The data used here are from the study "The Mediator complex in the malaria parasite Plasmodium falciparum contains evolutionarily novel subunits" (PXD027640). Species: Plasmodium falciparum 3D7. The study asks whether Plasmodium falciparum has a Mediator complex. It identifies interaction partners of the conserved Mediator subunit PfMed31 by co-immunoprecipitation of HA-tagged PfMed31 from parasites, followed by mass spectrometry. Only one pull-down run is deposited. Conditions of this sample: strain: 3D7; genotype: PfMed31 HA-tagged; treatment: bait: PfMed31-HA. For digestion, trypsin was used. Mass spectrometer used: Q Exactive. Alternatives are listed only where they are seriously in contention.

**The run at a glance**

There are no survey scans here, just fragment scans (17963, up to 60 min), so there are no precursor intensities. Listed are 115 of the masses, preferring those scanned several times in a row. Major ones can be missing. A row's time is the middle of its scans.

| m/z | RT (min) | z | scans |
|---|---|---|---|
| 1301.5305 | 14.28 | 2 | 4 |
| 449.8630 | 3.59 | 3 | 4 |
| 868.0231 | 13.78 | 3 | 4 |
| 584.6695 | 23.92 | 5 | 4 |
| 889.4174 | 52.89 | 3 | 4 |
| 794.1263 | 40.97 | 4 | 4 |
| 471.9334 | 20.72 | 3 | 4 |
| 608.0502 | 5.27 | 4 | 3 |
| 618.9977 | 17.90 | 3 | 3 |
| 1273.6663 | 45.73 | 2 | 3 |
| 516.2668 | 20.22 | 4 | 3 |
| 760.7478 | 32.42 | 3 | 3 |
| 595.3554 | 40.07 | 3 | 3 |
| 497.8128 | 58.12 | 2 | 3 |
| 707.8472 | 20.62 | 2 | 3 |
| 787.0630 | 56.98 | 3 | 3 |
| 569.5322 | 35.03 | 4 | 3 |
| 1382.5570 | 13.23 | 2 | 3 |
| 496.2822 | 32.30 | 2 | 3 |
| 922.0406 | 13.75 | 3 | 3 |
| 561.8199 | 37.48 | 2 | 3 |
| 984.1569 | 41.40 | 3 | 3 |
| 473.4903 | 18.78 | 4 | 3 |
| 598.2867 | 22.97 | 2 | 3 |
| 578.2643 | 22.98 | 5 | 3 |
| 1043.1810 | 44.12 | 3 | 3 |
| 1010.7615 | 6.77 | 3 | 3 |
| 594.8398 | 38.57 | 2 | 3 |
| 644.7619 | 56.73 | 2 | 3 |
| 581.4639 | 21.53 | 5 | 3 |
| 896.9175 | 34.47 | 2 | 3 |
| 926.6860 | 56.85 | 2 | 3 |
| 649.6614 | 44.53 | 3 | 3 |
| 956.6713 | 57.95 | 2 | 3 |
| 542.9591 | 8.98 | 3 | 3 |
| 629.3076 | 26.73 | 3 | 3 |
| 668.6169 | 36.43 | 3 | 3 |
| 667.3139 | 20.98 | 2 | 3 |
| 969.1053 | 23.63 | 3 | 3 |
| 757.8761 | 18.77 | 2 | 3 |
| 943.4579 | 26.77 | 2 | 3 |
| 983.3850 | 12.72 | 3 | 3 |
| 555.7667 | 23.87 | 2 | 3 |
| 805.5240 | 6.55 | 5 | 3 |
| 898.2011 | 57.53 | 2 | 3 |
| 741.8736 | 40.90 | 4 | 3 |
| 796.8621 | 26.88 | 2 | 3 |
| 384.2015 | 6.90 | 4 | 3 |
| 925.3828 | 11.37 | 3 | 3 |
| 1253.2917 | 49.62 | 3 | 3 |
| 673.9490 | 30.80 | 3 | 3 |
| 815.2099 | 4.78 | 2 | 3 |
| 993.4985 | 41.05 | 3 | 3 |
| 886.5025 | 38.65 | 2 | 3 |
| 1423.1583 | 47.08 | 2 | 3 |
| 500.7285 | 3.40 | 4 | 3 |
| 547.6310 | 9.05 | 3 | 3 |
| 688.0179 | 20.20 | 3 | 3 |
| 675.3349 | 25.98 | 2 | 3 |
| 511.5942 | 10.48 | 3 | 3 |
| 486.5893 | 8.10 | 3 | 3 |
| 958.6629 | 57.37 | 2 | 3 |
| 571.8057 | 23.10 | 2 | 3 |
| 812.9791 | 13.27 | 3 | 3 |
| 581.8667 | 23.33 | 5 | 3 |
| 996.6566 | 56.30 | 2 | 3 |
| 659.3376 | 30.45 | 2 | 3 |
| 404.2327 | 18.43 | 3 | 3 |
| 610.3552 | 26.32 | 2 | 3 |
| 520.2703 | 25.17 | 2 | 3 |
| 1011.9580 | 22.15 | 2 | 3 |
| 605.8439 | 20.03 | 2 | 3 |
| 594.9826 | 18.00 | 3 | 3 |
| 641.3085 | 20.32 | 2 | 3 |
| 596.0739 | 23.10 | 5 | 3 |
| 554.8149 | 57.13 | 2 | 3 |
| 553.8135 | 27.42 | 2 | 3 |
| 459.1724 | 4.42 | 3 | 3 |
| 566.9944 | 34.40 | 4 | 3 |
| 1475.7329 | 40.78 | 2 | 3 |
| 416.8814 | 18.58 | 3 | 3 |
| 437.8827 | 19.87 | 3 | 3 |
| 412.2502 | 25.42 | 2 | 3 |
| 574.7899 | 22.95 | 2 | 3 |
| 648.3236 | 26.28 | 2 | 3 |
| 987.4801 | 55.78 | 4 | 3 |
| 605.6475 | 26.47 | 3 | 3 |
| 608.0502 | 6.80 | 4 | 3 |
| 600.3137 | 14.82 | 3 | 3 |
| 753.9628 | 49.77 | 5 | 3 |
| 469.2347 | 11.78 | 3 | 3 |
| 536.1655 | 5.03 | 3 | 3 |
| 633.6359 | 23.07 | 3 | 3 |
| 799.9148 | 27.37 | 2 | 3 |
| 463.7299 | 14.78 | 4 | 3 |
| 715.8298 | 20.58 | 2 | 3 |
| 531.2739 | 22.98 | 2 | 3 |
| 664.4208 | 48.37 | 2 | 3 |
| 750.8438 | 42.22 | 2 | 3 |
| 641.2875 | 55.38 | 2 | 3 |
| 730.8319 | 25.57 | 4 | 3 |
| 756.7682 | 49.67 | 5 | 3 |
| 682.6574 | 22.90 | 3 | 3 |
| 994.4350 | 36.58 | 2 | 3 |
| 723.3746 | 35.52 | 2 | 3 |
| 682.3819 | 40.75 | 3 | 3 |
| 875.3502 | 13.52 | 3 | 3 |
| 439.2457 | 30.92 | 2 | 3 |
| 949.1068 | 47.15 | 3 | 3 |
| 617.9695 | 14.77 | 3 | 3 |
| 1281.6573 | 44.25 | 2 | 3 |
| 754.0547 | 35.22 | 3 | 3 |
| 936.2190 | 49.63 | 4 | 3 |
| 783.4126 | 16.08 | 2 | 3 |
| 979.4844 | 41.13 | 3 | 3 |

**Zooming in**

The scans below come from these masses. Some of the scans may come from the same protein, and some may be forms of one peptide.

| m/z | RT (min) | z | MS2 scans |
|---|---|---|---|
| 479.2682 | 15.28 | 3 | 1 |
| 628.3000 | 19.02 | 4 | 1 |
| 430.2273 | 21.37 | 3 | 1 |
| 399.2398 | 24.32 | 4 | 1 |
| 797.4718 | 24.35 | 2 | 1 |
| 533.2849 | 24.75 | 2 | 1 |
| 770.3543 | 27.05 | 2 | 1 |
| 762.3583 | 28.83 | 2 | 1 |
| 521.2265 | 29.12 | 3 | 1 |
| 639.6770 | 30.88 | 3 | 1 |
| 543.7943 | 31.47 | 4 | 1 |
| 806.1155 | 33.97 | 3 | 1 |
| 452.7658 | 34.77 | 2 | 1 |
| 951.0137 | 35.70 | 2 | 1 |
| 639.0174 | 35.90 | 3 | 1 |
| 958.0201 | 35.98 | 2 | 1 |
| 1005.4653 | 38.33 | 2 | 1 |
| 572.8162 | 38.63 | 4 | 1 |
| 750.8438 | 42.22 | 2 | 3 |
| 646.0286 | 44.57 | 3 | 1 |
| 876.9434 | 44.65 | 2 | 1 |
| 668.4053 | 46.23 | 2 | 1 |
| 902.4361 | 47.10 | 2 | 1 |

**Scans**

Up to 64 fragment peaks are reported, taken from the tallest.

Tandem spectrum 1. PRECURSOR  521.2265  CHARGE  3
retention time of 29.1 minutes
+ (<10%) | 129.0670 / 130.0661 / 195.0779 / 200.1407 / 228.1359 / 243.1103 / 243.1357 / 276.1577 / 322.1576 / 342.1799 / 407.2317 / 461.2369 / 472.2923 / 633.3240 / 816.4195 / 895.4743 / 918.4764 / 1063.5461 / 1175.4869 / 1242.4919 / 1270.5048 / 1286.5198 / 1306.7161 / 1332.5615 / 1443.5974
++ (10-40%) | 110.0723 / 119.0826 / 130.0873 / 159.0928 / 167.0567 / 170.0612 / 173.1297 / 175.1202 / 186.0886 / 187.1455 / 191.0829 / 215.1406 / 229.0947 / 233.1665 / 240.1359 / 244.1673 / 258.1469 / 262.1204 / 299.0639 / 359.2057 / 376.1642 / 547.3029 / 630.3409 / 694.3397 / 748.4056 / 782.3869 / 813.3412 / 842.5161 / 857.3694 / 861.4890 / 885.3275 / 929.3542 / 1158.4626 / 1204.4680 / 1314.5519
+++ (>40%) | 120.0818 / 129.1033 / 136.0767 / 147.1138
Explained peaks: 147.1138: y1 +K, 276.1577: y2 +E, 461.2369: y4 +GQ, 633.3240: y6 +TA, 1332.5615: y11, 929.3542: b7, 1158.4626: b10 +TAG, 1286.5198: b11 +Q, 129.1033: y1-H2O, 130.0873: y1-NH3, 258.1469: y2-H2O, 130.0661: y2-NH3++, 1314.5519: y11-H2O, 1443.5974: y12-NH3, 120.0818: imm(F), 159.0928: imm(W)
Peptide call: TQFNVWDTAGQEK with a potassium ion in place of a proton (+37.956 Da); the site is not settled
Probability: 90%
From: GTP-binding nuclear protein Ran (P38545)

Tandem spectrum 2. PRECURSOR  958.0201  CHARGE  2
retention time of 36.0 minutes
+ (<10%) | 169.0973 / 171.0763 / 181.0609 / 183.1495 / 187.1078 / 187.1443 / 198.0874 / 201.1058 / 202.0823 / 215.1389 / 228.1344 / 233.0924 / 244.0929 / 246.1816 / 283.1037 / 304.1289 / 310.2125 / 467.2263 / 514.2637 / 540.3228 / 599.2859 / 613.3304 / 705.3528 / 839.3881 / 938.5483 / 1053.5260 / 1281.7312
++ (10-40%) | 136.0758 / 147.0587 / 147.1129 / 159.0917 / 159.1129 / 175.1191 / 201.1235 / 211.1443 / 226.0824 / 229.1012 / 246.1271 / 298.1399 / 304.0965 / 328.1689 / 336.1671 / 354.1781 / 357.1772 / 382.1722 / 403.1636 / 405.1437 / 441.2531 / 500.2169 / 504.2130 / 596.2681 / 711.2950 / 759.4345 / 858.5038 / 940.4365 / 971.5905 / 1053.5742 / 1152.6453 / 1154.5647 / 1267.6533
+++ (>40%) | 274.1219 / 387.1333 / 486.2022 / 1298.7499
Explained peaks: 147.1129: y1 +K, 246.1816: y2 +V, 759.4345: y7, 858.5038: y8 +V, 971.5905: y9 +L, 1298.7499: y12 +PMV, 274.1219: b2 +VC(pam), 403.1636: b3 +E, 504.2130: b4 +T, 1281.7312: y12-NH3, 486.2022: b4-H2O, 599.2859: b5-H2O, 246.1271: a2, 328.1689: int. PMV, 387.1333: int. C(pam)ET-H2O, 405.1437: int. C(pam)ET, 441.2531: int. IPMV, 540.3228: int. PMVLV
Peptide call: VC(pam)ETIPMVLVGNKVDVK
Probability: 75%
From: GTP-binding nuclear protein Ran (P38545), if the peptide is right

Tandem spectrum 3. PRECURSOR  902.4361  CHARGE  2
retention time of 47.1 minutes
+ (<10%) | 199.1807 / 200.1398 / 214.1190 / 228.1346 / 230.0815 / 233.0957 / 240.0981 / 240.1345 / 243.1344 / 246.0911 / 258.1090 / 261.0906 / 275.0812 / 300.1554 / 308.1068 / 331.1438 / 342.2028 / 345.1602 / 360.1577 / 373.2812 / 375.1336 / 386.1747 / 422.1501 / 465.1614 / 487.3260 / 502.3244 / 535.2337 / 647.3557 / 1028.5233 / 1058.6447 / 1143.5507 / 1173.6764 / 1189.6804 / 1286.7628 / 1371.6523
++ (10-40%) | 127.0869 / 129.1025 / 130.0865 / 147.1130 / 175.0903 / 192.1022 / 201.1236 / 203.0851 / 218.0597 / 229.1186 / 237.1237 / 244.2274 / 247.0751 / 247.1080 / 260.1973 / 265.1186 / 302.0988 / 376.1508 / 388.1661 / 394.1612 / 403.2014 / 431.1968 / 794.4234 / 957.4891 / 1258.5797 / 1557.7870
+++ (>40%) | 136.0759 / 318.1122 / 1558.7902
Explained peaks: 147.1130: y1 +K, 260.1973: y2 +I, 373.2812: y3 +L, 487.3260: y4 +N, 647.3557: y5 +C(cam), 794.4234: y6 +F, 957.4891: y7 +Y, 1028.5233: y8 +A, 1143.5507: y9 +D, 1258.5797: y10 +D, 1371.6523: y11 +I, 203.0851: b2 +AM, 318.1122: b3 +D, 431.1968: b4 +L, 129.1025: y1-H2O, 130.0865: y1-NH3, 175.0903: a2, 403.2014: a4, 302.0988: int. DDA, 342.2028: int. DLI, 360.1577: int. MDL, 388.1661: int. C(cam)NL, 422.1501: int. FC(cam)N, 465.1614: int. DDAY, 535.2337: int. FC(cam)NL, 136.0759: imm(Y)
Peptide call: AMDLIDDAYFC(cam)NLIK selected as M+2
Probability: 99%
From: Uncharacterized protein (PF3D7_1019500.2, A0A143ZZS2)

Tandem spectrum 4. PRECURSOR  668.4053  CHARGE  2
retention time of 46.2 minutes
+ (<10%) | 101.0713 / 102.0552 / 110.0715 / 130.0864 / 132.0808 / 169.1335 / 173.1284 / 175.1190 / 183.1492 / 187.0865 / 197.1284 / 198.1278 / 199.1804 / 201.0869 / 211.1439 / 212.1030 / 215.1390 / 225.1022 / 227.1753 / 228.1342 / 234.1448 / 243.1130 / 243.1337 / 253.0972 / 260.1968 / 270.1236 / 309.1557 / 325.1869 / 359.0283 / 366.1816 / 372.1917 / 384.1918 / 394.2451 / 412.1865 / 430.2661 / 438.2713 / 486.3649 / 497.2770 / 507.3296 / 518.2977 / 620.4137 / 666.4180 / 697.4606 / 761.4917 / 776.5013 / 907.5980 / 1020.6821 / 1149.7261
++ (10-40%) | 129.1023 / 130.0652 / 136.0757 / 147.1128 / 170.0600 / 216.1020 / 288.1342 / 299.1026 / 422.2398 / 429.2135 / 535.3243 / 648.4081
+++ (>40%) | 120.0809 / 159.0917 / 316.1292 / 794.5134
Explained peaks: 147.1128: y1 +K, 260.1968: y2 +I, 486.3649: y4 +LL, 697.4606: y6 +PN, 794.5134: y7 +P, 907.5980: y8 +L, 1020.6821: y9 +L, 1149.7261: y10 +E, 316.1292: b2 +WE, 429.2135: b3 +L, 129.1023: y1-H2O, 130.0864: y1-NH3, 288.1342: a2, 183.1492: int. LP-CO, 199.1804: int. LL-CO, 211.1439: int. LP, 212.1030: int. PN, 215.1390: int. EL-CO, 227.1753: int. LL, 228.1342: int. NL, 243.1337: int. EL, 309.1557: int. PPN, 325.1869: int. PNL, 422.2398: int. LPPN, 438.2713: int. PNLL, 535.3243: int. PPNLL, 648.4081: int. PPNLLI, 102.0552: imm(E), 159.0917: imm(W)
Peptide call: WELLPPNLLIK
Probability: 99%
From: Uncharacterized protein (PF3D7_1019500.2, A0A143ZZS2)

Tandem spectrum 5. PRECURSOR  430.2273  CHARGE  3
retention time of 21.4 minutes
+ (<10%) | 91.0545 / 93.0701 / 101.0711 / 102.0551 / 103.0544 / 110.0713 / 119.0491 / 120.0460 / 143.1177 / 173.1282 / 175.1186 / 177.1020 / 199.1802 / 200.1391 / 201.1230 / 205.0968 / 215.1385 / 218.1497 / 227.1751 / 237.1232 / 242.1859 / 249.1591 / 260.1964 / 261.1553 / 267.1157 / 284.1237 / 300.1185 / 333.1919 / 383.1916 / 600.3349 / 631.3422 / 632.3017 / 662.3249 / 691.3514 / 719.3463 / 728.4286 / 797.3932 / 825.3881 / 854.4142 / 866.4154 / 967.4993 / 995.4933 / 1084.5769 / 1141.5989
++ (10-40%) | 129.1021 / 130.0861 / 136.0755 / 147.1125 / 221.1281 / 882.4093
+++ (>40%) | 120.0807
Explained peaks: 147.1125: y1 +K, 260.1964: y2 +I, 1084.5769: y9, 1141.5989: y10 +G, 205.0968: b2 +FG, 866.4154: b8, 129.1021: y1-H2O, 130.0861: y1-NH3, 242.1859: y2-H2O, 177.1020: a2, 120.0807: imm(F), 136.0755: imm(Y)
Peptide call: FGGLRDGYYIK
Probability: 98%
From: GTP-binding nuclear protein Ran (P38545)

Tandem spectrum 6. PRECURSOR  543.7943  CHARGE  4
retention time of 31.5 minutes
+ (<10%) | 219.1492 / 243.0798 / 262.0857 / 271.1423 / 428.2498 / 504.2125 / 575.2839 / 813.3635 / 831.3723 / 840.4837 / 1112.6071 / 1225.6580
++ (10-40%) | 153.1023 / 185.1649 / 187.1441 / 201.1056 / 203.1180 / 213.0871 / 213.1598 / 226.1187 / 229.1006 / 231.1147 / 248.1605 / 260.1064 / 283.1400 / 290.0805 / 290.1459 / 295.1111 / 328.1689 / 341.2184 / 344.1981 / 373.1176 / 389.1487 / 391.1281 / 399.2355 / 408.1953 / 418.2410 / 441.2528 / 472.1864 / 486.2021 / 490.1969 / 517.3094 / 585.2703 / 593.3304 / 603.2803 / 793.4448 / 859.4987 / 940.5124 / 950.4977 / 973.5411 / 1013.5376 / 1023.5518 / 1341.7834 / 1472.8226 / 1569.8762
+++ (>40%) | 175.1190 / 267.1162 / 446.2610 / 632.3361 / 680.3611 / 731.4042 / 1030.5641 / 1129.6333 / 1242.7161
Explained peaks: 175.1190: y1 +R, 290.1459: y2 +D, 418.2410: y3 +K, 517.3094: y4 +V, 632.3361: y5 +D, 731.4042: y6 +V, 859.4987: y7 +K, 973.5411: y8 +N, 1030.5641: y9 +G, 1129.6333: y10 +V, 1242.7161: y11 +L, 1341.7834: y12 +V, 1472.8226: y13 +M, 1569.8762: y14 +P, 260.1064: b2 +VC(cam), 389.1487: b3 +E, 490.1969: b4 +T, 603.2803: b5 +I, 831.3723: b7 +PM, 1013.5376: y9-NH3, 1112.6071: y10-NH3, 472.1864: b4-H2O, 585.2703: b5-H2O, 813.3635: b7-H2O, 575.2839: a5, 185.1649: int. VL-CO, 201.1056: int. PM-CO, 213.1598: int. VL, 229.1006: int. PM, 231.1147: int. MV, 262.0857: int. C(cam)E-CO, 271.1423: int. VGN, 290.0805: int. C(cam)E, 328.1689: int. PMV, 344.1981: int. MVL, 373.1176: int. C(cam)ET-H2O, 391.1281: int. C(cam)ET, 399.2355: int. VGNK, 441.2528: int. IPMV, 504.2125: int. C(cam)ETI
Peptide call: VC(cam)ETIPMVLVGNKVDVKDR
Probability: 99%
From: GTP-binding nuclear protein Ran (P38545)

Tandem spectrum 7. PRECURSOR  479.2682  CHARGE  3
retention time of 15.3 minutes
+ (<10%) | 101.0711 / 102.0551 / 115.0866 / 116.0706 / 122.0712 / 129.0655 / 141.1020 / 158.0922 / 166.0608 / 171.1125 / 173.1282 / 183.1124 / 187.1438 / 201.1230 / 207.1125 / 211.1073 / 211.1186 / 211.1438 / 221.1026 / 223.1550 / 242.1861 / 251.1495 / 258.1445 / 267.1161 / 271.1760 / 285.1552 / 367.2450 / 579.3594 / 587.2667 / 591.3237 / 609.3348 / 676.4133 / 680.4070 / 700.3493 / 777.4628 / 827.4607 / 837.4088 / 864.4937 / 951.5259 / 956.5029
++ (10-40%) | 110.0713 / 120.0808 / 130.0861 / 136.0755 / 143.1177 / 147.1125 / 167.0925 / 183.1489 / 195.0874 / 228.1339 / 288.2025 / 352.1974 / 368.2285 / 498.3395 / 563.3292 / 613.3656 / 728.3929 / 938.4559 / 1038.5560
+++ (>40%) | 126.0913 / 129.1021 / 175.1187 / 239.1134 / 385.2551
Explained peaks: 175.1187: y1 +R, 288.2025: y2 +L, 385.2551: y3 +P, 498.3395: y4 +I, 613.3656: y5 +D, 728.3929: y6 +D, 827.4607: y7 +V, 956.5029: y8 +E, 239.1134: b2 +TH, 352.1974: b3 +I, 609.3348: b5 +KE, 938.4559: b8 +VDD, 158.0922: y1-NH3, 271.1760: y2-NH3, 367.2450: y3-H2O, 368.2285: y3-NH3, 221.1026: b2-H2O, 591.3237: b5-H2O, 211.1186: a2, 183.1489: int. IP-CO, 211.1438: int. IP, 223.1550: int. HI-CO, 242.1861: int. IK, 251.1495: int. HI, 258.1445: int. KE, 102.0551: imm(E), 110.0713: imm(H)
Peptide call: THIKEVDDIPLR
Probability: 99%
From: Uncharacterized protein (PF3D7_1019500.2, A0A143ZZS2)

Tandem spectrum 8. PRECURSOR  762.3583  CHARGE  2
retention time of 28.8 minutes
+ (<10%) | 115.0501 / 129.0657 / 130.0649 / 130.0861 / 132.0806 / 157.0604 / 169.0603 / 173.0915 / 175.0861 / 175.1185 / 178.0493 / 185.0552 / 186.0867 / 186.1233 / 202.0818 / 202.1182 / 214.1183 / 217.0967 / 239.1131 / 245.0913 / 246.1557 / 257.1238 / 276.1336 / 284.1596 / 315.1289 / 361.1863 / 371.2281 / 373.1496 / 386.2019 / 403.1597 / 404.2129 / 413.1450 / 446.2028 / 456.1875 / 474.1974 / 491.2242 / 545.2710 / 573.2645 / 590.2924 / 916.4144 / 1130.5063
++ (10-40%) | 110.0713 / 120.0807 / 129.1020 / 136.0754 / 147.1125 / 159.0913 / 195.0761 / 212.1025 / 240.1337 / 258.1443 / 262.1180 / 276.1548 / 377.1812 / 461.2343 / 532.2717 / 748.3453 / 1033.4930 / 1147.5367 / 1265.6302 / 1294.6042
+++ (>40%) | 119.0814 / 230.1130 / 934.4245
Compared with scan 1, this peptide measures about 37.96 Da lighter. Recurring here: scan 1's y1, y2 and y4. Moved by the same mass: scan 1's y11 to 1294.6042.
Explained peaks: 147.1125: y1 +K, 276.1548: y2 +E, 404.2129: y3 +Q, 461.2343: y4 +G, 532.2717: y5 +A, 748.3453: y7 +DT, 934.4245: y8 +W, 1033.4930: y9 +V, 1147.5367: y10 +N, 1294.6042: y11 +F, 230.1130: b2 +TQ, 377.1812: b3 +F, 491.2242: b4 +N, 590.2924: b5 +V, 129.1020: y1-H2O, 130.0861: y1-NH3, 258.1443: y2-H2O, 386.2019: y3-H2O, 916.4144: y8-H2O, 1130.5063: y10-NH3, 212.1025: b2-H2O, 474.1974: b4-NH3, 573.2645: b5-NH3, 202.1182: a2, 129.0657: int. AG, 173.0915: int. TA, 186.0867: int. GQ, 186.1233: int. NV-CO, 214.1183: int. NV, 257.1238: int. AGQ, 262.1180: int. FN, 276.1336: int. QF, 315.1289: int. GQE, 361.1863: int. FNV, 403.1597: int. WDT, 120.0807: imm(F), 159.0913: imm(W)
Peptide call: TQFNVWDTAGQEK
Probability: 99%
From: GTP-binding nuclear protein Ran (P38545)

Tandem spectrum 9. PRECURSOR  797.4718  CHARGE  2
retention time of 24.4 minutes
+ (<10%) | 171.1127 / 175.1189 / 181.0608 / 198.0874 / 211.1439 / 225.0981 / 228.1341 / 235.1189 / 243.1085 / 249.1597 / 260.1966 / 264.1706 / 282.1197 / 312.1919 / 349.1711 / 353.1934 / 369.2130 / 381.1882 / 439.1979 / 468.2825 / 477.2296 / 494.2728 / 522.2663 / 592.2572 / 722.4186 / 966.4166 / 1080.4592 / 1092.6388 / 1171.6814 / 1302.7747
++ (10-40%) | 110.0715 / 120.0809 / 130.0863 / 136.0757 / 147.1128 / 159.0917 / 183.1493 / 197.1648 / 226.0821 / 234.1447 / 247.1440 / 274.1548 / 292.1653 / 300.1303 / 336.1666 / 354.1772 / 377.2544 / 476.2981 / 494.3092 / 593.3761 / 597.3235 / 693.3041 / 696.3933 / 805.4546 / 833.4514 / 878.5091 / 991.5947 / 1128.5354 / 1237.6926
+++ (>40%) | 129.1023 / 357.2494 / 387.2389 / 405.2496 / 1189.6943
Explained peaks: 147.1128: y1 +K, 260.1966: y2 +L, 357.2494: y3 +P, 494.3092: y4 +H, 593.3761: y5 +V, 722.4186: y6 +E, 878.5091: y8 +GV, 991.5947: y9 +L, 1092.6388: y10 +T, 1189.6943: y11 +P, 1302.7747: y12 +I, 292.1653: b2 +KY, 405.2496: b3 +I, 1237.6926: b11, 129.1023: y1-H2O, 130.0863: y1-NH3, 476.2981: y4-H2O, 1171.6814: y11-H2O, 274.1548: b2-H2O, 264.1706: a2, 377.2544: a3, 171.1127: int. LG, 183.1493: int. IP-CO, 211.1439: int. IP, 235.1189: int. HP, 312.1919: int. IPT, 369.2130: int. PTLG, 468.2825: int. PTLGV, 597.3235: int. PTLGVE, 110.0715: imm(H), 136.0757: imm(Y)
Peptide call: KYIPTLGVEVHPLK
Probability: 99%
From: GTP-binding nuclear protein Ran (P38545)

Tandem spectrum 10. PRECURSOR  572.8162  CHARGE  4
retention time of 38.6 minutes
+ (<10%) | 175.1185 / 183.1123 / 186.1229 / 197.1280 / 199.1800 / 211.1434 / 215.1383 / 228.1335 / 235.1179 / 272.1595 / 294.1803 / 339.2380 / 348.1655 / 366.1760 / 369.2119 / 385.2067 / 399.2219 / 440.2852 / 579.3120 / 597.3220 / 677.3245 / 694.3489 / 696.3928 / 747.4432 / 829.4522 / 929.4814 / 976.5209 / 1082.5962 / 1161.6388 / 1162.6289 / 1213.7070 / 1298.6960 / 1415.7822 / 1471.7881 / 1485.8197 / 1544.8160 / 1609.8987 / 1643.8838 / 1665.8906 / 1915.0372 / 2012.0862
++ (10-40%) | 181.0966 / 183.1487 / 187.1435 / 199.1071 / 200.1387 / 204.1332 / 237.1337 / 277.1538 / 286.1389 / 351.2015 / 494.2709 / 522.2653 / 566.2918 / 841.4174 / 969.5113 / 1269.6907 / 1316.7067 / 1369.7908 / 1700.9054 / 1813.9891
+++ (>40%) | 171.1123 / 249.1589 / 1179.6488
Explained peaks: 204.1332: y2 +GK, 351.2015: y3 +F, 566.2918: y5 +TN, 694.3489: y6 +Q, 841.4174: y7 +F, 969.5113: y8 +K, 1082.5962: y9 +L, 1179.6488: y10 +P, 1316.7067: y11 +H, 1415.7822: y12 +V, 1544.8160: y13 +E, 1643.8838: y14 +V, 1700.9054: y15 +G, 1813.9891: y16 +L, 1915.0372: y17 +T, 2012.0862: y18 +P, 277.1538: b2 +YI, 186.1229: y2-H2O, 677.3245: y6-NH3, 1161.6388: y10-H2O, 1162.6289: y10-NH3, 1298.6960: y11-H2O, 249.1589: a2, 171.1123: int. LG, 181.0966: int. PT-H2O, 183.1487: int. IP-CO, 187.1435: int. TL-CO, 197.1280: int. TL-H2O, 199.1071: int. PT, 211.1434: int. IP, 215.1383: int. TL, 235.1179: int. HP, 237.1337: int. VH, 272.1595: int. TLG, 286.1389: int. GVE, 339.2380: int. PLK, 348.1655: int. EVH-H2O, 366.1760: int. EVH, 369.2119: int. PTLG, 385.2067: int. GVEV, 399.2219: int. LGVE, 597.3220: int. PTLGVE
Peptide call: YIPTLGVEVHPLKFQTNFGK
Probability: 99%
From: GTP-binding nuclear protein Ran (P38545)

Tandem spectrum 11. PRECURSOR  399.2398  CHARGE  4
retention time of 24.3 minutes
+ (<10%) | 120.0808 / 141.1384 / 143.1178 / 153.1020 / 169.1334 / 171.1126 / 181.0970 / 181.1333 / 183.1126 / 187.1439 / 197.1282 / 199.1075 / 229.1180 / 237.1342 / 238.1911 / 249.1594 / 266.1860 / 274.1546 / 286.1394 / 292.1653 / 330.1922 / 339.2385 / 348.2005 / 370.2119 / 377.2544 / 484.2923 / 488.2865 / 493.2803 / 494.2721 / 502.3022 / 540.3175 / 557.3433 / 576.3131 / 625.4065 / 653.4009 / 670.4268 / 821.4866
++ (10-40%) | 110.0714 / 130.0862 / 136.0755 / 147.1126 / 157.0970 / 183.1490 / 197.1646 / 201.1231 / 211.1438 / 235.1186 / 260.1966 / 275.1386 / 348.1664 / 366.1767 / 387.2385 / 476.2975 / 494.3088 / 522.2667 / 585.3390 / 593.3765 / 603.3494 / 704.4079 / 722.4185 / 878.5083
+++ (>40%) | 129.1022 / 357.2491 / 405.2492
Same neutral mass as scan 9, at another charge and at about the same time. The peaks in common include scan 9's b3, y1, y2, y3, y4, y5, y6 and y8.
Explained peaks: 147.1126: y1 +K, 260.1966: y2 +L, 357.2491: y3 +P, 494.3088: y4 +H, 593.3765: y5 +V, 722.4185: y6 +E, 821.4866: y7 +V, 878.5083: y8 +G, 292.1653: b2 +KY, 405.2492: b3 +I, 502.3022: b4 +P, 603.3494: b5 +T, 129.1022: y1-H2O, 130.0862: y1-NH3, 339.2385: y3-H2O, 476.2975: y4-H2O, 704.4079: y6-H2O, 274.1546: b2-H2O, 275.1386: b2-NH3, 484.2923: b4-H2O, 585.3390: b5-H2O, 377.2544: a3, 143.1178: int. LG-CO, 157.0970: int. GV, 171.1126: int. LG, 181.0970: int. PT-H2O, 183.1490: int. IP-CO, 199.1075: int. PT, 201.1231: int. VE-CO, 211.1438: int. IP, 229.1180: int. VE, 235.1186: int. HP, 237.1342: int. VH, 286.1394: int. GVE, 348.1664: int. EVH-H2O, 348.2005: int. HPL, 366.1767: int. EVH, 110.0714: imm(H), 136.0755: imm(Y)
Peptide call: KYIPTLGVEVHPLK
Probability: 99%
From: GTP-binding nuclear protein Ran (P38545)

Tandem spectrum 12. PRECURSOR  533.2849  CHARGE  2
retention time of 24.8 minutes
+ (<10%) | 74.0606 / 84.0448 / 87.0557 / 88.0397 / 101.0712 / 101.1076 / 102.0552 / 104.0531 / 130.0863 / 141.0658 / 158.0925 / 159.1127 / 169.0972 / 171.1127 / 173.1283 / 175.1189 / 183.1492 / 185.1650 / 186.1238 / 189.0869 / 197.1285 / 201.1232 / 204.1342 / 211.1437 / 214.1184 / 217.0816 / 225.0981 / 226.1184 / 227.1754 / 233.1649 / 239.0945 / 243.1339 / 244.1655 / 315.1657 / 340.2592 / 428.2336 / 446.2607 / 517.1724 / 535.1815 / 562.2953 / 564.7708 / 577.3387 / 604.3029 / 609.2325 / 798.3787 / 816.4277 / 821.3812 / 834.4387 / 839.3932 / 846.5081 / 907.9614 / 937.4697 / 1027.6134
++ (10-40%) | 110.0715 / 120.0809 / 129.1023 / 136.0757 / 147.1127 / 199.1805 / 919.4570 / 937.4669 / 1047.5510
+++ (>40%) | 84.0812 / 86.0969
Explained peaks: 147.1127: y1 +K, 204.1342: y2 +G, 839.3932: y9, 227.1754: b2 +LI, 340.2592: b3 +L, 919.4570: b10, 129.1023: y1-H2O, 130.0863: y1-NH3, 186.1238: y2-H2O, 609.2325: y7-H2O, 821.3812: y9-H2O, 199.1805: a2, 214.1184: int. GGV, 84.0812: imm(K-NH3), 86.0969: imm(L/I), 101.1076: imm(K)
Peptide call: LILVGDGGVGK and a calcium ion in place of two protons (+37.947 Da), position not fixed by the fragments
Probability: 35%
From: GTP-binding nuclear protein Ran (P38545), if the peptide is right

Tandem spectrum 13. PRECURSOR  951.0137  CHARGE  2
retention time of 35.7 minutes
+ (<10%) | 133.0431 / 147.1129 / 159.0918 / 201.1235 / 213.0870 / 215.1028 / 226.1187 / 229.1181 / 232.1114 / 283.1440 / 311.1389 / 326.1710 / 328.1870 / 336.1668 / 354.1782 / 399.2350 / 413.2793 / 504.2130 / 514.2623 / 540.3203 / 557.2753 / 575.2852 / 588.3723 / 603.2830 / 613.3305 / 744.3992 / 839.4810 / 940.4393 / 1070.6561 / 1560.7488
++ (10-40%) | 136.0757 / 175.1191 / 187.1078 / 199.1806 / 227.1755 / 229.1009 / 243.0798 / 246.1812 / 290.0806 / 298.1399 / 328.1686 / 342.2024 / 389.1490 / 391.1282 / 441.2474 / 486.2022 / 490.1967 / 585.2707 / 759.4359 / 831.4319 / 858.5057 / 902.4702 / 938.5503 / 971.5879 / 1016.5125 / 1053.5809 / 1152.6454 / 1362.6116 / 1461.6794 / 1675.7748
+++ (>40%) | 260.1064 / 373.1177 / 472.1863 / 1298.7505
Relative to scan 6, this peptide measures about 271.14 Da lighter. Shared peaks include that scan's b2, b3, b4 and b5. Shifted by that mass: that scan's y4 to 246.1812 (y2 here), y7 to 588.3723 (y5 here), y9 to 759.4359 (y7 here), y10 to 858.5057 (y8 here), y11 to 971.5879 (y9 here).
Explained peaks: 147.1129: y1 +K, 246.1812: y2 +V, 588.3723: y5 +KVD, 759.4359: y7 +GN, 858.5057: y8 +V, 971.5879: y9 +L, 1070.6561: y10 +V, 1298.7505: y12 +PM, 260.1064: b2 +VC(cam), 389.1490: b3 +E, 490.1967: b4 +T, 603.2830: b5 +I, 472.1863: b4-H2O, 585.2707: b5-H2O, 232.1114: a2, 575.2852: a5, 328.1686: int. PMV, 373.1177: int. C(cam)ET-H2O, 391.1282: int. C(cam)ET, 399.2350: int. VGNK, 504.2130: int. C(cam)ETI, 540.3203: int. PMVLV, 133.0431: imm(C(cam))
Peptide call: VC(cam)ETIPMVLVGNKVDVK
Probability: 99%
From: GTP-binding nuclear protein Ran (P38545)

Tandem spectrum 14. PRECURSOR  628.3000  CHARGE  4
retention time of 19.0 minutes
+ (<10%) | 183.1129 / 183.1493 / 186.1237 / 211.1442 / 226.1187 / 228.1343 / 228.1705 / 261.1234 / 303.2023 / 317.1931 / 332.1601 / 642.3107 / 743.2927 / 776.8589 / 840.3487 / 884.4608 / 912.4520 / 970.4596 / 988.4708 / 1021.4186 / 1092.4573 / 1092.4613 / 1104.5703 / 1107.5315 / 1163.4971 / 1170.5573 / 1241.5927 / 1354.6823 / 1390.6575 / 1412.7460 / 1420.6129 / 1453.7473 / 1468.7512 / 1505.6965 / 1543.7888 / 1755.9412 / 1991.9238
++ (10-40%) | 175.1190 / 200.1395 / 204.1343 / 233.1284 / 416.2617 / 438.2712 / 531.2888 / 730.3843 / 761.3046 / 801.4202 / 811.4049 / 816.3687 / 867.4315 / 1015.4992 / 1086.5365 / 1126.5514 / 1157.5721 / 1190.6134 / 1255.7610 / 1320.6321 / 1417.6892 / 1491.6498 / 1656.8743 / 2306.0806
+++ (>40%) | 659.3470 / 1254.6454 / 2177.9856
Explained peaks: none made
Peptide call: unassigned

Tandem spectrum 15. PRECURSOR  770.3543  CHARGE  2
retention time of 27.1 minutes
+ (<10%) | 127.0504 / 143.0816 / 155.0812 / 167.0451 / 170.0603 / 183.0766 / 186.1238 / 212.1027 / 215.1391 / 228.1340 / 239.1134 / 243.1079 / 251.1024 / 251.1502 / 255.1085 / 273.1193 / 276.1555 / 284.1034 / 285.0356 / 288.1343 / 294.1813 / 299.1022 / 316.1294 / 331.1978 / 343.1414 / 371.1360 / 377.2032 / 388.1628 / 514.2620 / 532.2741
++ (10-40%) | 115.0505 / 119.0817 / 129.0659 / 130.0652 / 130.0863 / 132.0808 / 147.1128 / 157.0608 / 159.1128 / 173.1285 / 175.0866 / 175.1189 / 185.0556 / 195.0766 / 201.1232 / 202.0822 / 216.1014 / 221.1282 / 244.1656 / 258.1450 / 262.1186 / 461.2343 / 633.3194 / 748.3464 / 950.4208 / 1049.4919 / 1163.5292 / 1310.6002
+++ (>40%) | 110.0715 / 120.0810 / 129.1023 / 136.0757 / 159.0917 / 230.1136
Against scan 8, this peptide measures about 15.99 Da heavier. Shared peaks include that scan's b2, y1, y2, y4, y5 and y7. Shifted by that mass: scan 8's y8 to 950.4208, y9 to 1049.4919, y10 to 1163.5292, y11 to 1310.6002.
Explained peaks: 147.1128: y1 +K, 276.1555: y2 +E, 461.2343: y4 +GQ, 532.2741: y5 +A, 633.3194: y6 +T, 748.3464: y7 +D, 950.4208: y8 +W(ox), 1049.4919: y9 +V, 1163.5292: y10 +N, 1310.6002: y11 +F, 230.1136: b2 +TQ, 129.1023: y1-H2O, 130.0863: y1-NH3, 258.1450: y2-H2O, 514.2620: y5-H2O, 212.1027: b2-H2O, 120.0810: imm(F), 159.0917: imm(W)
Peptide call: TQFNVW(ox)DTAGQEK
Probability: 90%
From: GTP-binding nuclear protein Ran (P38545)

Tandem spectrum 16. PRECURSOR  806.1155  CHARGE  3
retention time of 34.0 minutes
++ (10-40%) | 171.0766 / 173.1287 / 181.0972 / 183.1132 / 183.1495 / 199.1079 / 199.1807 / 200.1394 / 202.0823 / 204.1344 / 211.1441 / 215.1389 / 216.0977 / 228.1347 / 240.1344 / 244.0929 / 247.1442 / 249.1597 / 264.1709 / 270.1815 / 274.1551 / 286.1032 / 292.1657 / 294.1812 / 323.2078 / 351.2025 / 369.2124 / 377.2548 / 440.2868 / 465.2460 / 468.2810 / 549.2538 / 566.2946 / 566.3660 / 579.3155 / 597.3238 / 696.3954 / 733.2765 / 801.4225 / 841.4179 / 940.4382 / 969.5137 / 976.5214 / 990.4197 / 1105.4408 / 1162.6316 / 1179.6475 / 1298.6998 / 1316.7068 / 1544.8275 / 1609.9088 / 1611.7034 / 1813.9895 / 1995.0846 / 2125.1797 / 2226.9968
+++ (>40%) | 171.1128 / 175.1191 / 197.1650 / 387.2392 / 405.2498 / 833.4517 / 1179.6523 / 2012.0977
Relative to scan 10, this peptide measures about 128.09 Da heavier. The peaks in common include that scan's y5, y7, y8, y10, y11, y13, y16 and y18. Moved by the same mass: that scan's b2 to 405.2498 (b3 here).
Explained peaks: 204.1344: y2 +GK, 351.2025: y3 +F, 465.2460: y4 +N, 566.2946: y5 +T, 841.4179: y7 +FQ, 969.5137: y8 +K, 1179.6523: y10 +PL, 1316.7068: y11 +H, 1544.8275: y13 +EV, 1813.9895: y16 +LGV, 2012.0977: y18 +PT, 2125.1797: y19 +I, 292.1657: b2 +KY, 405.2498: b3 +I, 1162.6316: y10-NH3, 1298.6998: y11-H2O, 1995.0846: y18-NH3, 274.1551: b2-H2O, 264.1709: a2, 377.2548: a3, 171.1128: int. LG, 181.0972: int. PT-H2O, 183.1495: int. IP-CO, 199.1079: int. PT, 211.1441: int. IP, 215.1389: int. TL, 216.0977: int. TN, 270.1815: int. LGV, 369.2124: int. PTLG, 468.2810: int. PTLGV, 597.3238: int. PTLGVE
Peptide call: KYIPTLGVEVHPLKFQTNFGK
Probability: 99%
From: GTP-binding nuclear protein Ran (P38545)

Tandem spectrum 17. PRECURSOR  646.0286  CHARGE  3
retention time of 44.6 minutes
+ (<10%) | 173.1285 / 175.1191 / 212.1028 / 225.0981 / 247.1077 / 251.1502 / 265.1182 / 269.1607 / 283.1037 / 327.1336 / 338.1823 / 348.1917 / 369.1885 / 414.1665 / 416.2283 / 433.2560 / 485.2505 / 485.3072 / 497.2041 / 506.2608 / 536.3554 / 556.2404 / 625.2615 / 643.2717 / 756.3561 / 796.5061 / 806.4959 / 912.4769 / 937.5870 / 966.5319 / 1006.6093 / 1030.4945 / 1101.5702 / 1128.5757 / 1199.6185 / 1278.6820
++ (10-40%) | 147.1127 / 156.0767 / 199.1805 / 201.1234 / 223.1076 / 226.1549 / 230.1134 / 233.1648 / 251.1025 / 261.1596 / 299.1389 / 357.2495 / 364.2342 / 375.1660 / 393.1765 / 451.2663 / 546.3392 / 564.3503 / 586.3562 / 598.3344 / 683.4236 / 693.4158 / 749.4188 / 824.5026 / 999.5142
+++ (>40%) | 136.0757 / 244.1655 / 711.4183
Explained peaks: 147.1127: y1 +K, 244.1655: y2 +P, 357.2495: y3 +I, 485.3072: y4 +Q, 586.3562: y5 +T, 749.4188: y6 +Y, 912.4769: y7 +Y, 999.5142: y8 +S, 364.2342: b3 +LLH, 451.2663: b4 +S, 564.3503: b5 +L, 711.4183: b6 +F, 824.5026: b7 +L, 937.5870: b8 +L, 226.1549: y2-H2O, 433.2560: b4-H2O, 546.3392: b5-H2O, 806.4959: b7-H2O, 1006.6093: b9-H2O, 199.1805: a2, 536.3554: a5, 683.4236: a6, 796.5061: a7, 173.1285: int. SL-CO, 201.1234: int. SL, 212.1028: int. TQ-H2O, 223.1076: int. SY-CO, 225.0981: int. HS, 230.1134: int. TQ, 233.1648: int. LF-CO, 247.1077: int. YT-H2O, 251.1025: int. SY, 251.1502: int. LH, 261.1596: int. LF, 265.1182: int. YT, 299.1389: int. YY-CO, 327.1336: int. YY, 338.1823: int. LHS, 348.1917: int. SLF, 375.1660: int. YTQ-H2O, 393.1765: int. YTQ, 414.1665: int. SYY, 485.2505: int. HSLF, 506.2608: int. YTQI, 556.2404: int. YYTQ, 136.0757: imm(Y)
Peptide call: LLHSLFLLSYYTQIPK
Probability: 90%
From: Uncharacterized protein (PF3D7_1019500.2, A0A143ZZS2)

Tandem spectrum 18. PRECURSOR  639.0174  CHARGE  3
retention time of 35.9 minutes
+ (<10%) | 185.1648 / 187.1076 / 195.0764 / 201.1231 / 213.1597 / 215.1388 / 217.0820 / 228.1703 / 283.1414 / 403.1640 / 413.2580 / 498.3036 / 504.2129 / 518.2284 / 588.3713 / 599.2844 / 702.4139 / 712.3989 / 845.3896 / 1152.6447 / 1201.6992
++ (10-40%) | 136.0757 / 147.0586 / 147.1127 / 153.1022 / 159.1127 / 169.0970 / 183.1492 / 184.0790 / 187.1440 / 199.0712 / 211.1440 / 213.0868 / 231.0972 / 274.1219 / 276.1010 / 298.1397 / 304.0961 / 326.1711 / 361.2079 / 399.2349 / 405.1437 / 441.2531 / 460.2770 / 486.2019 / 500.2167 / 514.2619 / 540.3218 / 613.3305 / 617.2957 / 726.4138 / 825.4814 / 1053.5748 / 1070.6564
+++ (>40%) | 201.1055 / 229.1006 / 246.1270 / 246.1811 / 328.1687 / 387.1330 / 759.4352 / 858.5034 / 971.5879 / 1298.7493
Compared with scan 13, the neutral mass is about 14.02 Da heavier. Recurring here: that scan's y1, y2, y5, y7, y8, y9, y10 and y12. Moved by the same mass: that scan's b2 to 274.1219, b3 to 403.1640, b4 to 504.2129, b5 to 617.2957.
Explained peaks: 147.1127: y1 +K, 246.1811: y2 +V, 361.2079: y3 +D, 460.2770: y4 +V, 588.3713: y5 +K, 702.4139: y6 +N, 759.4352: y7 +G, 858.5034: y8 +V, 971.5879: y9 +L, 1070.6564: y10 +V, 1201.6992: y11 +M, 1298.7493: y12 +P, 274.1219: b2 +VC(pam), 403.1640: b3 +E, 504.2129: b4 +T, 617.2957: b5 +I, 845.3896: b7 +PM, 228.1703: y2-H2O, 486.2019: b4-H2O, 599.2844: b5-H2O, 246.1270: a2, 183.1492: int. IP-CO, 185.1648: int. VL-CO, 187.1440: int. TI-CO, 201.1055: int. PM-CO, 211.1440: int. IP, 213.0868: int. ET-H2O, 213.1597: int. VL, 215.1388: int. TI, 229.1006: int. PM, 231.0972: int. ET, 276.1010: int. C(pam)E-CO, 304.0961: int. C(pam)E, 328.1687: int. PMV, 387.1330: int. C(pam)ET-H2O, 399.2349: int. VGNK, 405.1437: int. C(pam)ET, 441.2531: int. IPMV, 518.2284: int. C(pam)ETI, 540.3218: int. PMVLV
Peptide call: VC(pam)ETIPMVLVGNKVDVK
Probability: 75%
From: GTP-binding nuclear protein Ran (P38545), if the peptide is right

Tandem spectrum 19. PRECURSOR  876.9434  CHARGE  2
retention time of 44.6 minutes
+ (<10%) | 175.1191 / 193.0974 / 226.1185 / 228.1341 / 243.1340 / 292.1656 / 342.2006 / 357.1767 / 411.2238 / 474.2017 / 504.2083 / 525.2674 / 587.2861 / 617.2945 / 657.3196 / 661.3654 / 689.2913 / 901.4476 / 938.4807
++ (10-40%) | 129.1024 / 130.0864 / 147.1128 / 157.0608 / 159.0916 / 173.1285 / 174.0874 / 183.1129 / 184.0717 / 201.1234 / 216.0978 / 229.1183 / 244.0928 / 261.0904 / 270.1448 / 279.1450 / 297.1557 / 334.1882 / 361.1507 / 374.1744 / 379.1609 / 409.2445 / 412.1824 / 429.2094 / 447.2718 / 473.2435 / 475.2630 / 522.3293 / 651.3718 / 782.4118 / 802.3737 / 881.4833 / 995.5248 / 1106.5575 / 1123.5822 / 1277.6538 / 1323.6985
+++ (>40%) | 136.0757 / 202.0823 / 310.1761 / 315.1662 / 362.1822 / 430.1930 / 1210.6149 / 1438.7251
Explained peaks: 147.1128: y1 +K, 310.1761: y2 +Y, 409.2445: y3 +V, 522.3293: y4 +L, 651.3718: y5 +E, 782.4118: y6 +M, 881.4833: y7 +V, 995.5248: y8 +N, 1123.5822: y9 +Q, 1210.6149: y10 +S, 1323.6985: y11 +L, 1438.7251: y12 +D, 202.0823: b2 +NS, 315.1662: b3 +L, 430.1930: b4 +D, 129.1024: y1-H2O, 130.0864: y1-NH3, 292.1656: y2-H2O, 1106.5575: y9-NH3, 184.0717: b2-H2O, 297.1557: b3-H2O, 412.1824: b4-H2O, 525.2674: b5-H2O, 174.0874: a2, 173.1285: int. SL-CO, 183.1129: int. SL-H2O, 201.1234: int. SL, 216.0978: int. SQ, 229.1183: int. LD, 243.1340: int. EL, 261.0904: int. ME, 342.2006: int. LDL, 374.1744: int. MEL, 429.2094: int. SQNV, 473.2435: int. VMEL, 474.2017: int. NVME, 136.0757: imm(Y)
Peptide call: NSLDLSQNVMELVYK
Probability: 99%
From: Uncharacterized protein (PF3D7_1019500.2, A0A143ZZS2)

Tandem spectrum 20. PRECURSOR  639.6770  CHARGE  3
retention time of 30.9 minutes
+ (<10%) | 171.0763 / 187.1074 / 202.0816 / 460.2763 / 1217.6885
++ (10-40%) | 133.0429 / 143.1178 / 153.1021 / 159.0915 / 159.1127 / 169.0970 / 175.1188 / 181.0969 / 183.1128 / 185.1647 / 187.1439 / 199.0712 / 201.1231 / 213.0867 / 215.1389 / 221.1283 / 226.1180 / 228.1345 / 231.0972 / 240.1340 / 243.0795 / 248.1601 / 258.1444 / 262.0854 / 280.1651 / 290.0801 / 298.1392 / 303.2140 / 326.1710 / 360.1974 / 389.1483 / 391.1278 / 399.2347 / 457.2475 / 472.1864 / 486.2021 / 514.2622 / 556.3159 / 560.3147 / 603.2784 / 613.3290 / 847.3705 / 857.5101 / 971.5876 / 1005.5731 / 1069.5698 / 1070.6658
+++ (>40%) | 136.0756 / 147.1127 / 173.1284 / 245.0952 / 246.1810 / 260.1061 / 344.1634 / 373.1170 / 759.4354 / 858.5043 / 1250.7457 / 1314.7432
Relative to scan 13, the neutral mass is about 16.00 Da heavier. Shared peaks include that scan's b3, b5, y1, y2, y7, y8, y9 and y10. Shifted by that mass: that scan's y12 to 1314.7432.
Explained peaks: 147.1127: y1 +K, 246.1810: y2 +V, 460.2763: y4 +VD, 759.4354: y7 +GNK, 858.5043: y8 +V, 971.5876: y9 +L, 1070.6658: y10 +V, 1217.6885: y11 +M(ox), 1314.7432: y12 +P, 260.1061: b2 +VC(cam), 389.1483: b3 +E, 603.2784: b5 +TI, 847.3705: b7 +PM(ox), 1250.7457: y12-CH4SO, 472.1864: b4-H2O, 344.1634: int. PM(ox)V, 360.1974: int. M(ox)VL, 373.1170: int. C(cam)ET-H2O, 391.1278: int. C(cam)ET, 399.2347: int. VGNK, 457.2475: int. IPM(ox)V, 556.3159: int. PM(ox)VLV, 133.0429: imm(C(cam))
Peptide call: VC(cam)ETIPM(ox)VLVGNKVDVK
Probability: 99%
From: GTP-binding nuclear protein Ran (P38545)

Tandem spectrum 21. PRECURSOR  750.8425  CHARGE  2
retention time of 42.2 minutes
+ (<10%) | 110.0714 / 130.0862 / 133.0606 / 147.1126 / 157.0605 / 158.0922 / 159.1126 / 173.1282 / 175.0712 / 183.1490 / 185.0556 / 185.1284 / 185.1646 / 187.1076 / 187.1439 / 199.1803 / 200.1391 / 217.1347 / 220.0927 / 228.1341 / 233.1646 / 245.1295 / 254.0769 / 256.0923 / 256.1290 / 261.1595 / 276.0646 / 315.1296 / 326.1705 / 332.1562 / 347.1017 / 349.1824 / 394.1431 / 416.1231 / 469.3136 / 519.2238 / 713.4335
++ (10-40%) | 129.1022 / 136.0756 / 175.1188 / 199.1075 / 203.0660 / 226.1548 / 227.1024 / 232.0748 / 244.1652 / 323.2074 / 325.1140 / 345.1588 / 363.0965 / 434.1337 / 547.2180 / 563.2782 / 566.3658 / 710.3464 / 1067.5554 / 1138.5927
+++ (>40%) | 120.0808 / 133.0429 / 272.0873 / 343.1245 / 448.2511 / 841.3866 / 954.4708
Explained peaks: 175.1188: y1 +R, 349.1824: y3 +SS, 448.2511: y4 +V, 563.2782: y5 +D, 710.3464: y6 +F, 841.3866: y7 +M, 954.4708: y8 +I, 1067.5554: y9 +I, 1138.5927: y10 +A, 203.0660: b2 +SD, 363.0965: b3 +C(cam), 434.1337: b4 +A, 547.2180: b5 +I, 158.0922: y1-NH3, 332.1562: y3-NH3, 185.0556: b2-H2O, 416.1231: b4-H2O, 175.0712: a2, 519.2238: a5, 159.1126: int. VS-CO, 185.1284: int. AI, 187.1076: int. VS, 217.1347: int. IM-CO, 232.0748: int. C(cam)A, 245.1295: int. IM, 276.0646: int. DC(cam), 345.1588: int. C(cam)AI, 347.1017: int. DC(cam)A, 394.1431: int. MFD, 120.0808: imm(F), 133.0429: imm(C(cam))
Peptide call: SDC(cam)AIIMFDVSSR
Probability: 99%
From: GTP-binding nuclear protein Ran (P38545)

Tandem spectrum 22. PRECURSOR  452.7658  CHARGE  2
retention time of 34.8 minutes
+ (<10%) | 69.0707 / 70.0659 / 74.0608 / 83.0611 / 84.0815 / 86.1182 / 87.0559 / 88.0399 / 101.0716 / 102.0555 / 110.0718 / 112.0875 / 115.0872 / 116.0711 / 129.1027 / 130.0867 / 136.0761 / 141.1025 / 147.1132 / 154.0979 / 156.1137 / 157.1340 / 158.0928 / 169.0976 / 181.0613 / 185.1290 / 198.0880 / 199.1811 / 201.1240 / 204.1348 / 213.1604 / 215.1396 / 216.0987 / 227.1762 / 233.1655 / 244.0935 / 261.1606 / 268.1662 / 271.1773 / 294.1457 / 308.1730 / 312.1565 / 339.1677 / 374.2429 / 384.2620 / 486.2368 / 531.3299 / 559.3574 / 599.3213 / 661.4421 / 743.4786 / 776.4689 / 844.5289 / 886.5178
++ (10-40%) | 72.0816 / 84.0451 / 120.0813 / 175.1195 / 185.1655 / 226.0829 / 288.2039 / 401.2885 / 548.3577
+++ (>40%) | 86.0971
Explained peaks: 175.1195: y1 +R, 288.2039: y2 +L, 401.2885: y3 +L, 548.3577: y4 +F, 661.4421: y5 +I, 776.4689: y6 +D, 244.0935: b2 +QD, 158.0928: y1-NH3, 271.1773: y2-NH3, 384.2620: y3-NH3, 531.3299: y4-NH3, 226.0829: b2-H2O, 339.1677: b3-H2O, 486.2368: b4-H2O, 599.3213: b5-H2O, 101.0716: a1, 216.0987: a2, 199.1811: int. LL-CO, 227.1762: int. LL, 233.1655: int. IF-CO, 261.1606: int. IF, 374.2429: int. IFL, 84.0451: imm(Q-NH3), 86.0971: imm(L/I), 88.0399: imm(D), 112.0875: imm(R-NH3), 120.0813: imm(F)
Peptide call: QDIFLLR
Probability: 99%
From: Uncharacterized protein (PF3D7_1019500.2, A0A143ZZS2)

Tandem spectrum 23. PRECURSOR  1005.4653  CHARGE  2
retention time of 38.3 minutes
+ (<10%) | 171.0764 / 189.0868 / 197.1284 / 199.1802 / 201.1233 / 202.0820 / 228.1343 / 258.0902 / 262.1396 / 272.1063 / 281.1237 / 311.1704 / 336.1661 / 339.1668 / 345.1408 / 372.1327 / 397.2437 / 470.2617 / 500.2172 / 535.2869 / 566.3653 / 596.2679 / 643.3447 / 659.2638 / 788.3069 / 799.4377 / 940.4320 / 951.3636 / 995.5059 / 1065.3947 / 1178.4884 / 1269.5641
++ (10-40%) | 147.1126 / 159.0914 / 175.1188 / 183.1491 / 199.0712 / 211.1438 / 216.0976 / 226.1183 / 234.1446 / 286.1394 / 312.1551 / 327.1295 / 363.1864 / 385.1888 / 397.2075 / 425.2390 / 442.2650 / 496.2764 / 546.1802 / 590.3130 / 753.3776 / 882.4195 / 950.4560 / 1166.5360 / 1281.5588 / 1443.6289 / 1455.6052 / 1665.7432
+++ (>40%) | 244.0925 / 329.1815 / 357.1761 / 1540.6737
Explained peaks: none made
Peptide call: unassigned

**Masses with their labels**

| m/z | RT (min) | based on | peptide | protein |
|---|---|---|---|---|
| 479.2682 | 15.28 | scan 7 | THIKEVDDIPLR | Uncharacterized protein (A0A143ZZS2) |
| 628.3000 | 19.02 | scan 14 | unknown | - |
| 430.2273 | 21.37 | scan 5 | FGGLRDGYYIK | GTP-binding nuclear protein Ran (P38545) |
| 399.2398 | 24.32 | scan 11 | KYIPTLGVEVHPLK | GTP-binding nuclear protein Ran (P38545) |
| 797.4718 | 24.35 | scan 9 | KYIPTLGVEVHPLK | GTP-binding nuclear protein Ran (P38545) |
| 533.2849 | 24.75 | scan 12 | LILVGDGGVGK with a calcium ion in place of two protons (+37.947 Da); the site is not settled (only a guess) | GTP-binding nuclear protein Ran (P38545), if the peptide is right |
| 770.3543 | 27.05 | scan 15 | TQFNVW(ox)DTAGQEK | GTP-binding nuclear protein Ran (P38545) |
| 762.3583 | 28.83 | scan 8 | TQFNVWDTAGQEK | GTP-binding nuclear protein Ran (P38545) |
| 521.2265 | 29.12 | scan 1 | TQFNVWDTAGQEK plus a potassium ion in place of a proton (+37.956 Da), site not determined | GTP-binding nuclear protein Ran (P38545) |
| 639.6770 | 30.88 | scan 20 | VC(cam)ETIPM(ox)VLVGNKVDVK | GTP-binding nuclear protein Ran (P38545) |
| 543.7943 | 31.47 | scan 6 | VC(cam)ETIPMVLVGNKVDVKDR | GTP-binding nuclear protein Ran (P38545) |
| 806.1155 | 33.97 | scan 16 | KYIPTLGVEVHPLKFQTNFGK | GTP-binding nuclear protein Ran (P38545) |
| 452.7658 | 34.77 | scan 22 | QDIFLLR | Uncharacterized protein (A0A143ZZS2) |
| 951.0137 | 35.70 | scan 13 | VC(cam)ETIPMVLVGNKVDVK | GTP-binding nuclear protein Ran (P38545) |
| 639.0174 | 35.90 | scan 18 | VC(pam)ETIPMVLVGNKVDVK (uncertain) | GTP-binding nuclear protein Ran (P38545), if the peptide is right |
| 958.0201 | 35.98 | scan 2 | VC(pam)ETIPMVLVGNKVDVK (uncertain) | GTP-binding nuclear protein Ran (P38545), if the peptide is right |
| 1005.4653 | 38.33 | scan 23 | unknown | - |
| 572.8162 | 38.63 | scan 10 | YIPTLGVEVHPLKFQTNFGK | GTP-binding nuclear protein Ran (P38545) |
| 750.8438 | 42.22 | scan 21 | SDC(cam)AIIMFDVSSR | GTP-binding nuclear protein Ran (P38545) |
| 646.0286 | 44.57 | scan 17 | LLHSLFLLSYYTQIPK | Uncharacterized protein (A0A143ZZS2) |
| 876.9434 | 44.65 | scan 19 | NSLDLSQNVMELVYK | Uncharacterized protein (A0A143ZZS2) |
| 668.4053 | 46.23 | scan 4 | WELLPPNLLIK | Uncharacterized protein (A0A143ZZS2) |
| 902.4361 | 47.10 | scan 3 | AMDLIDDAYFC(cam)NLIK selected as M+2 | Uncharacterized protein (A0A143ZZS2) |

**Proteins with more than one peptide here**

- Scans 1, 5, 6, 8, 9, 10, 11, 13, 15, 16, 20 and 21: 8 peptides of GTP-binding nuclear protein Ran (P38545). These scans cover residues 37-94 and 110-128 of its 214 residues. Scans 2, 12 and 18 may belong here too.
- Scans 3, 4, 7, 17, 19 and 22: 6 peptides of Uncharacterized protein (PF3D7_1019500.2, A0A143ZZS2). These scans cover residues 4-18, 146-163, 480-495, 808-819 and 919-933 of its 1241 residues.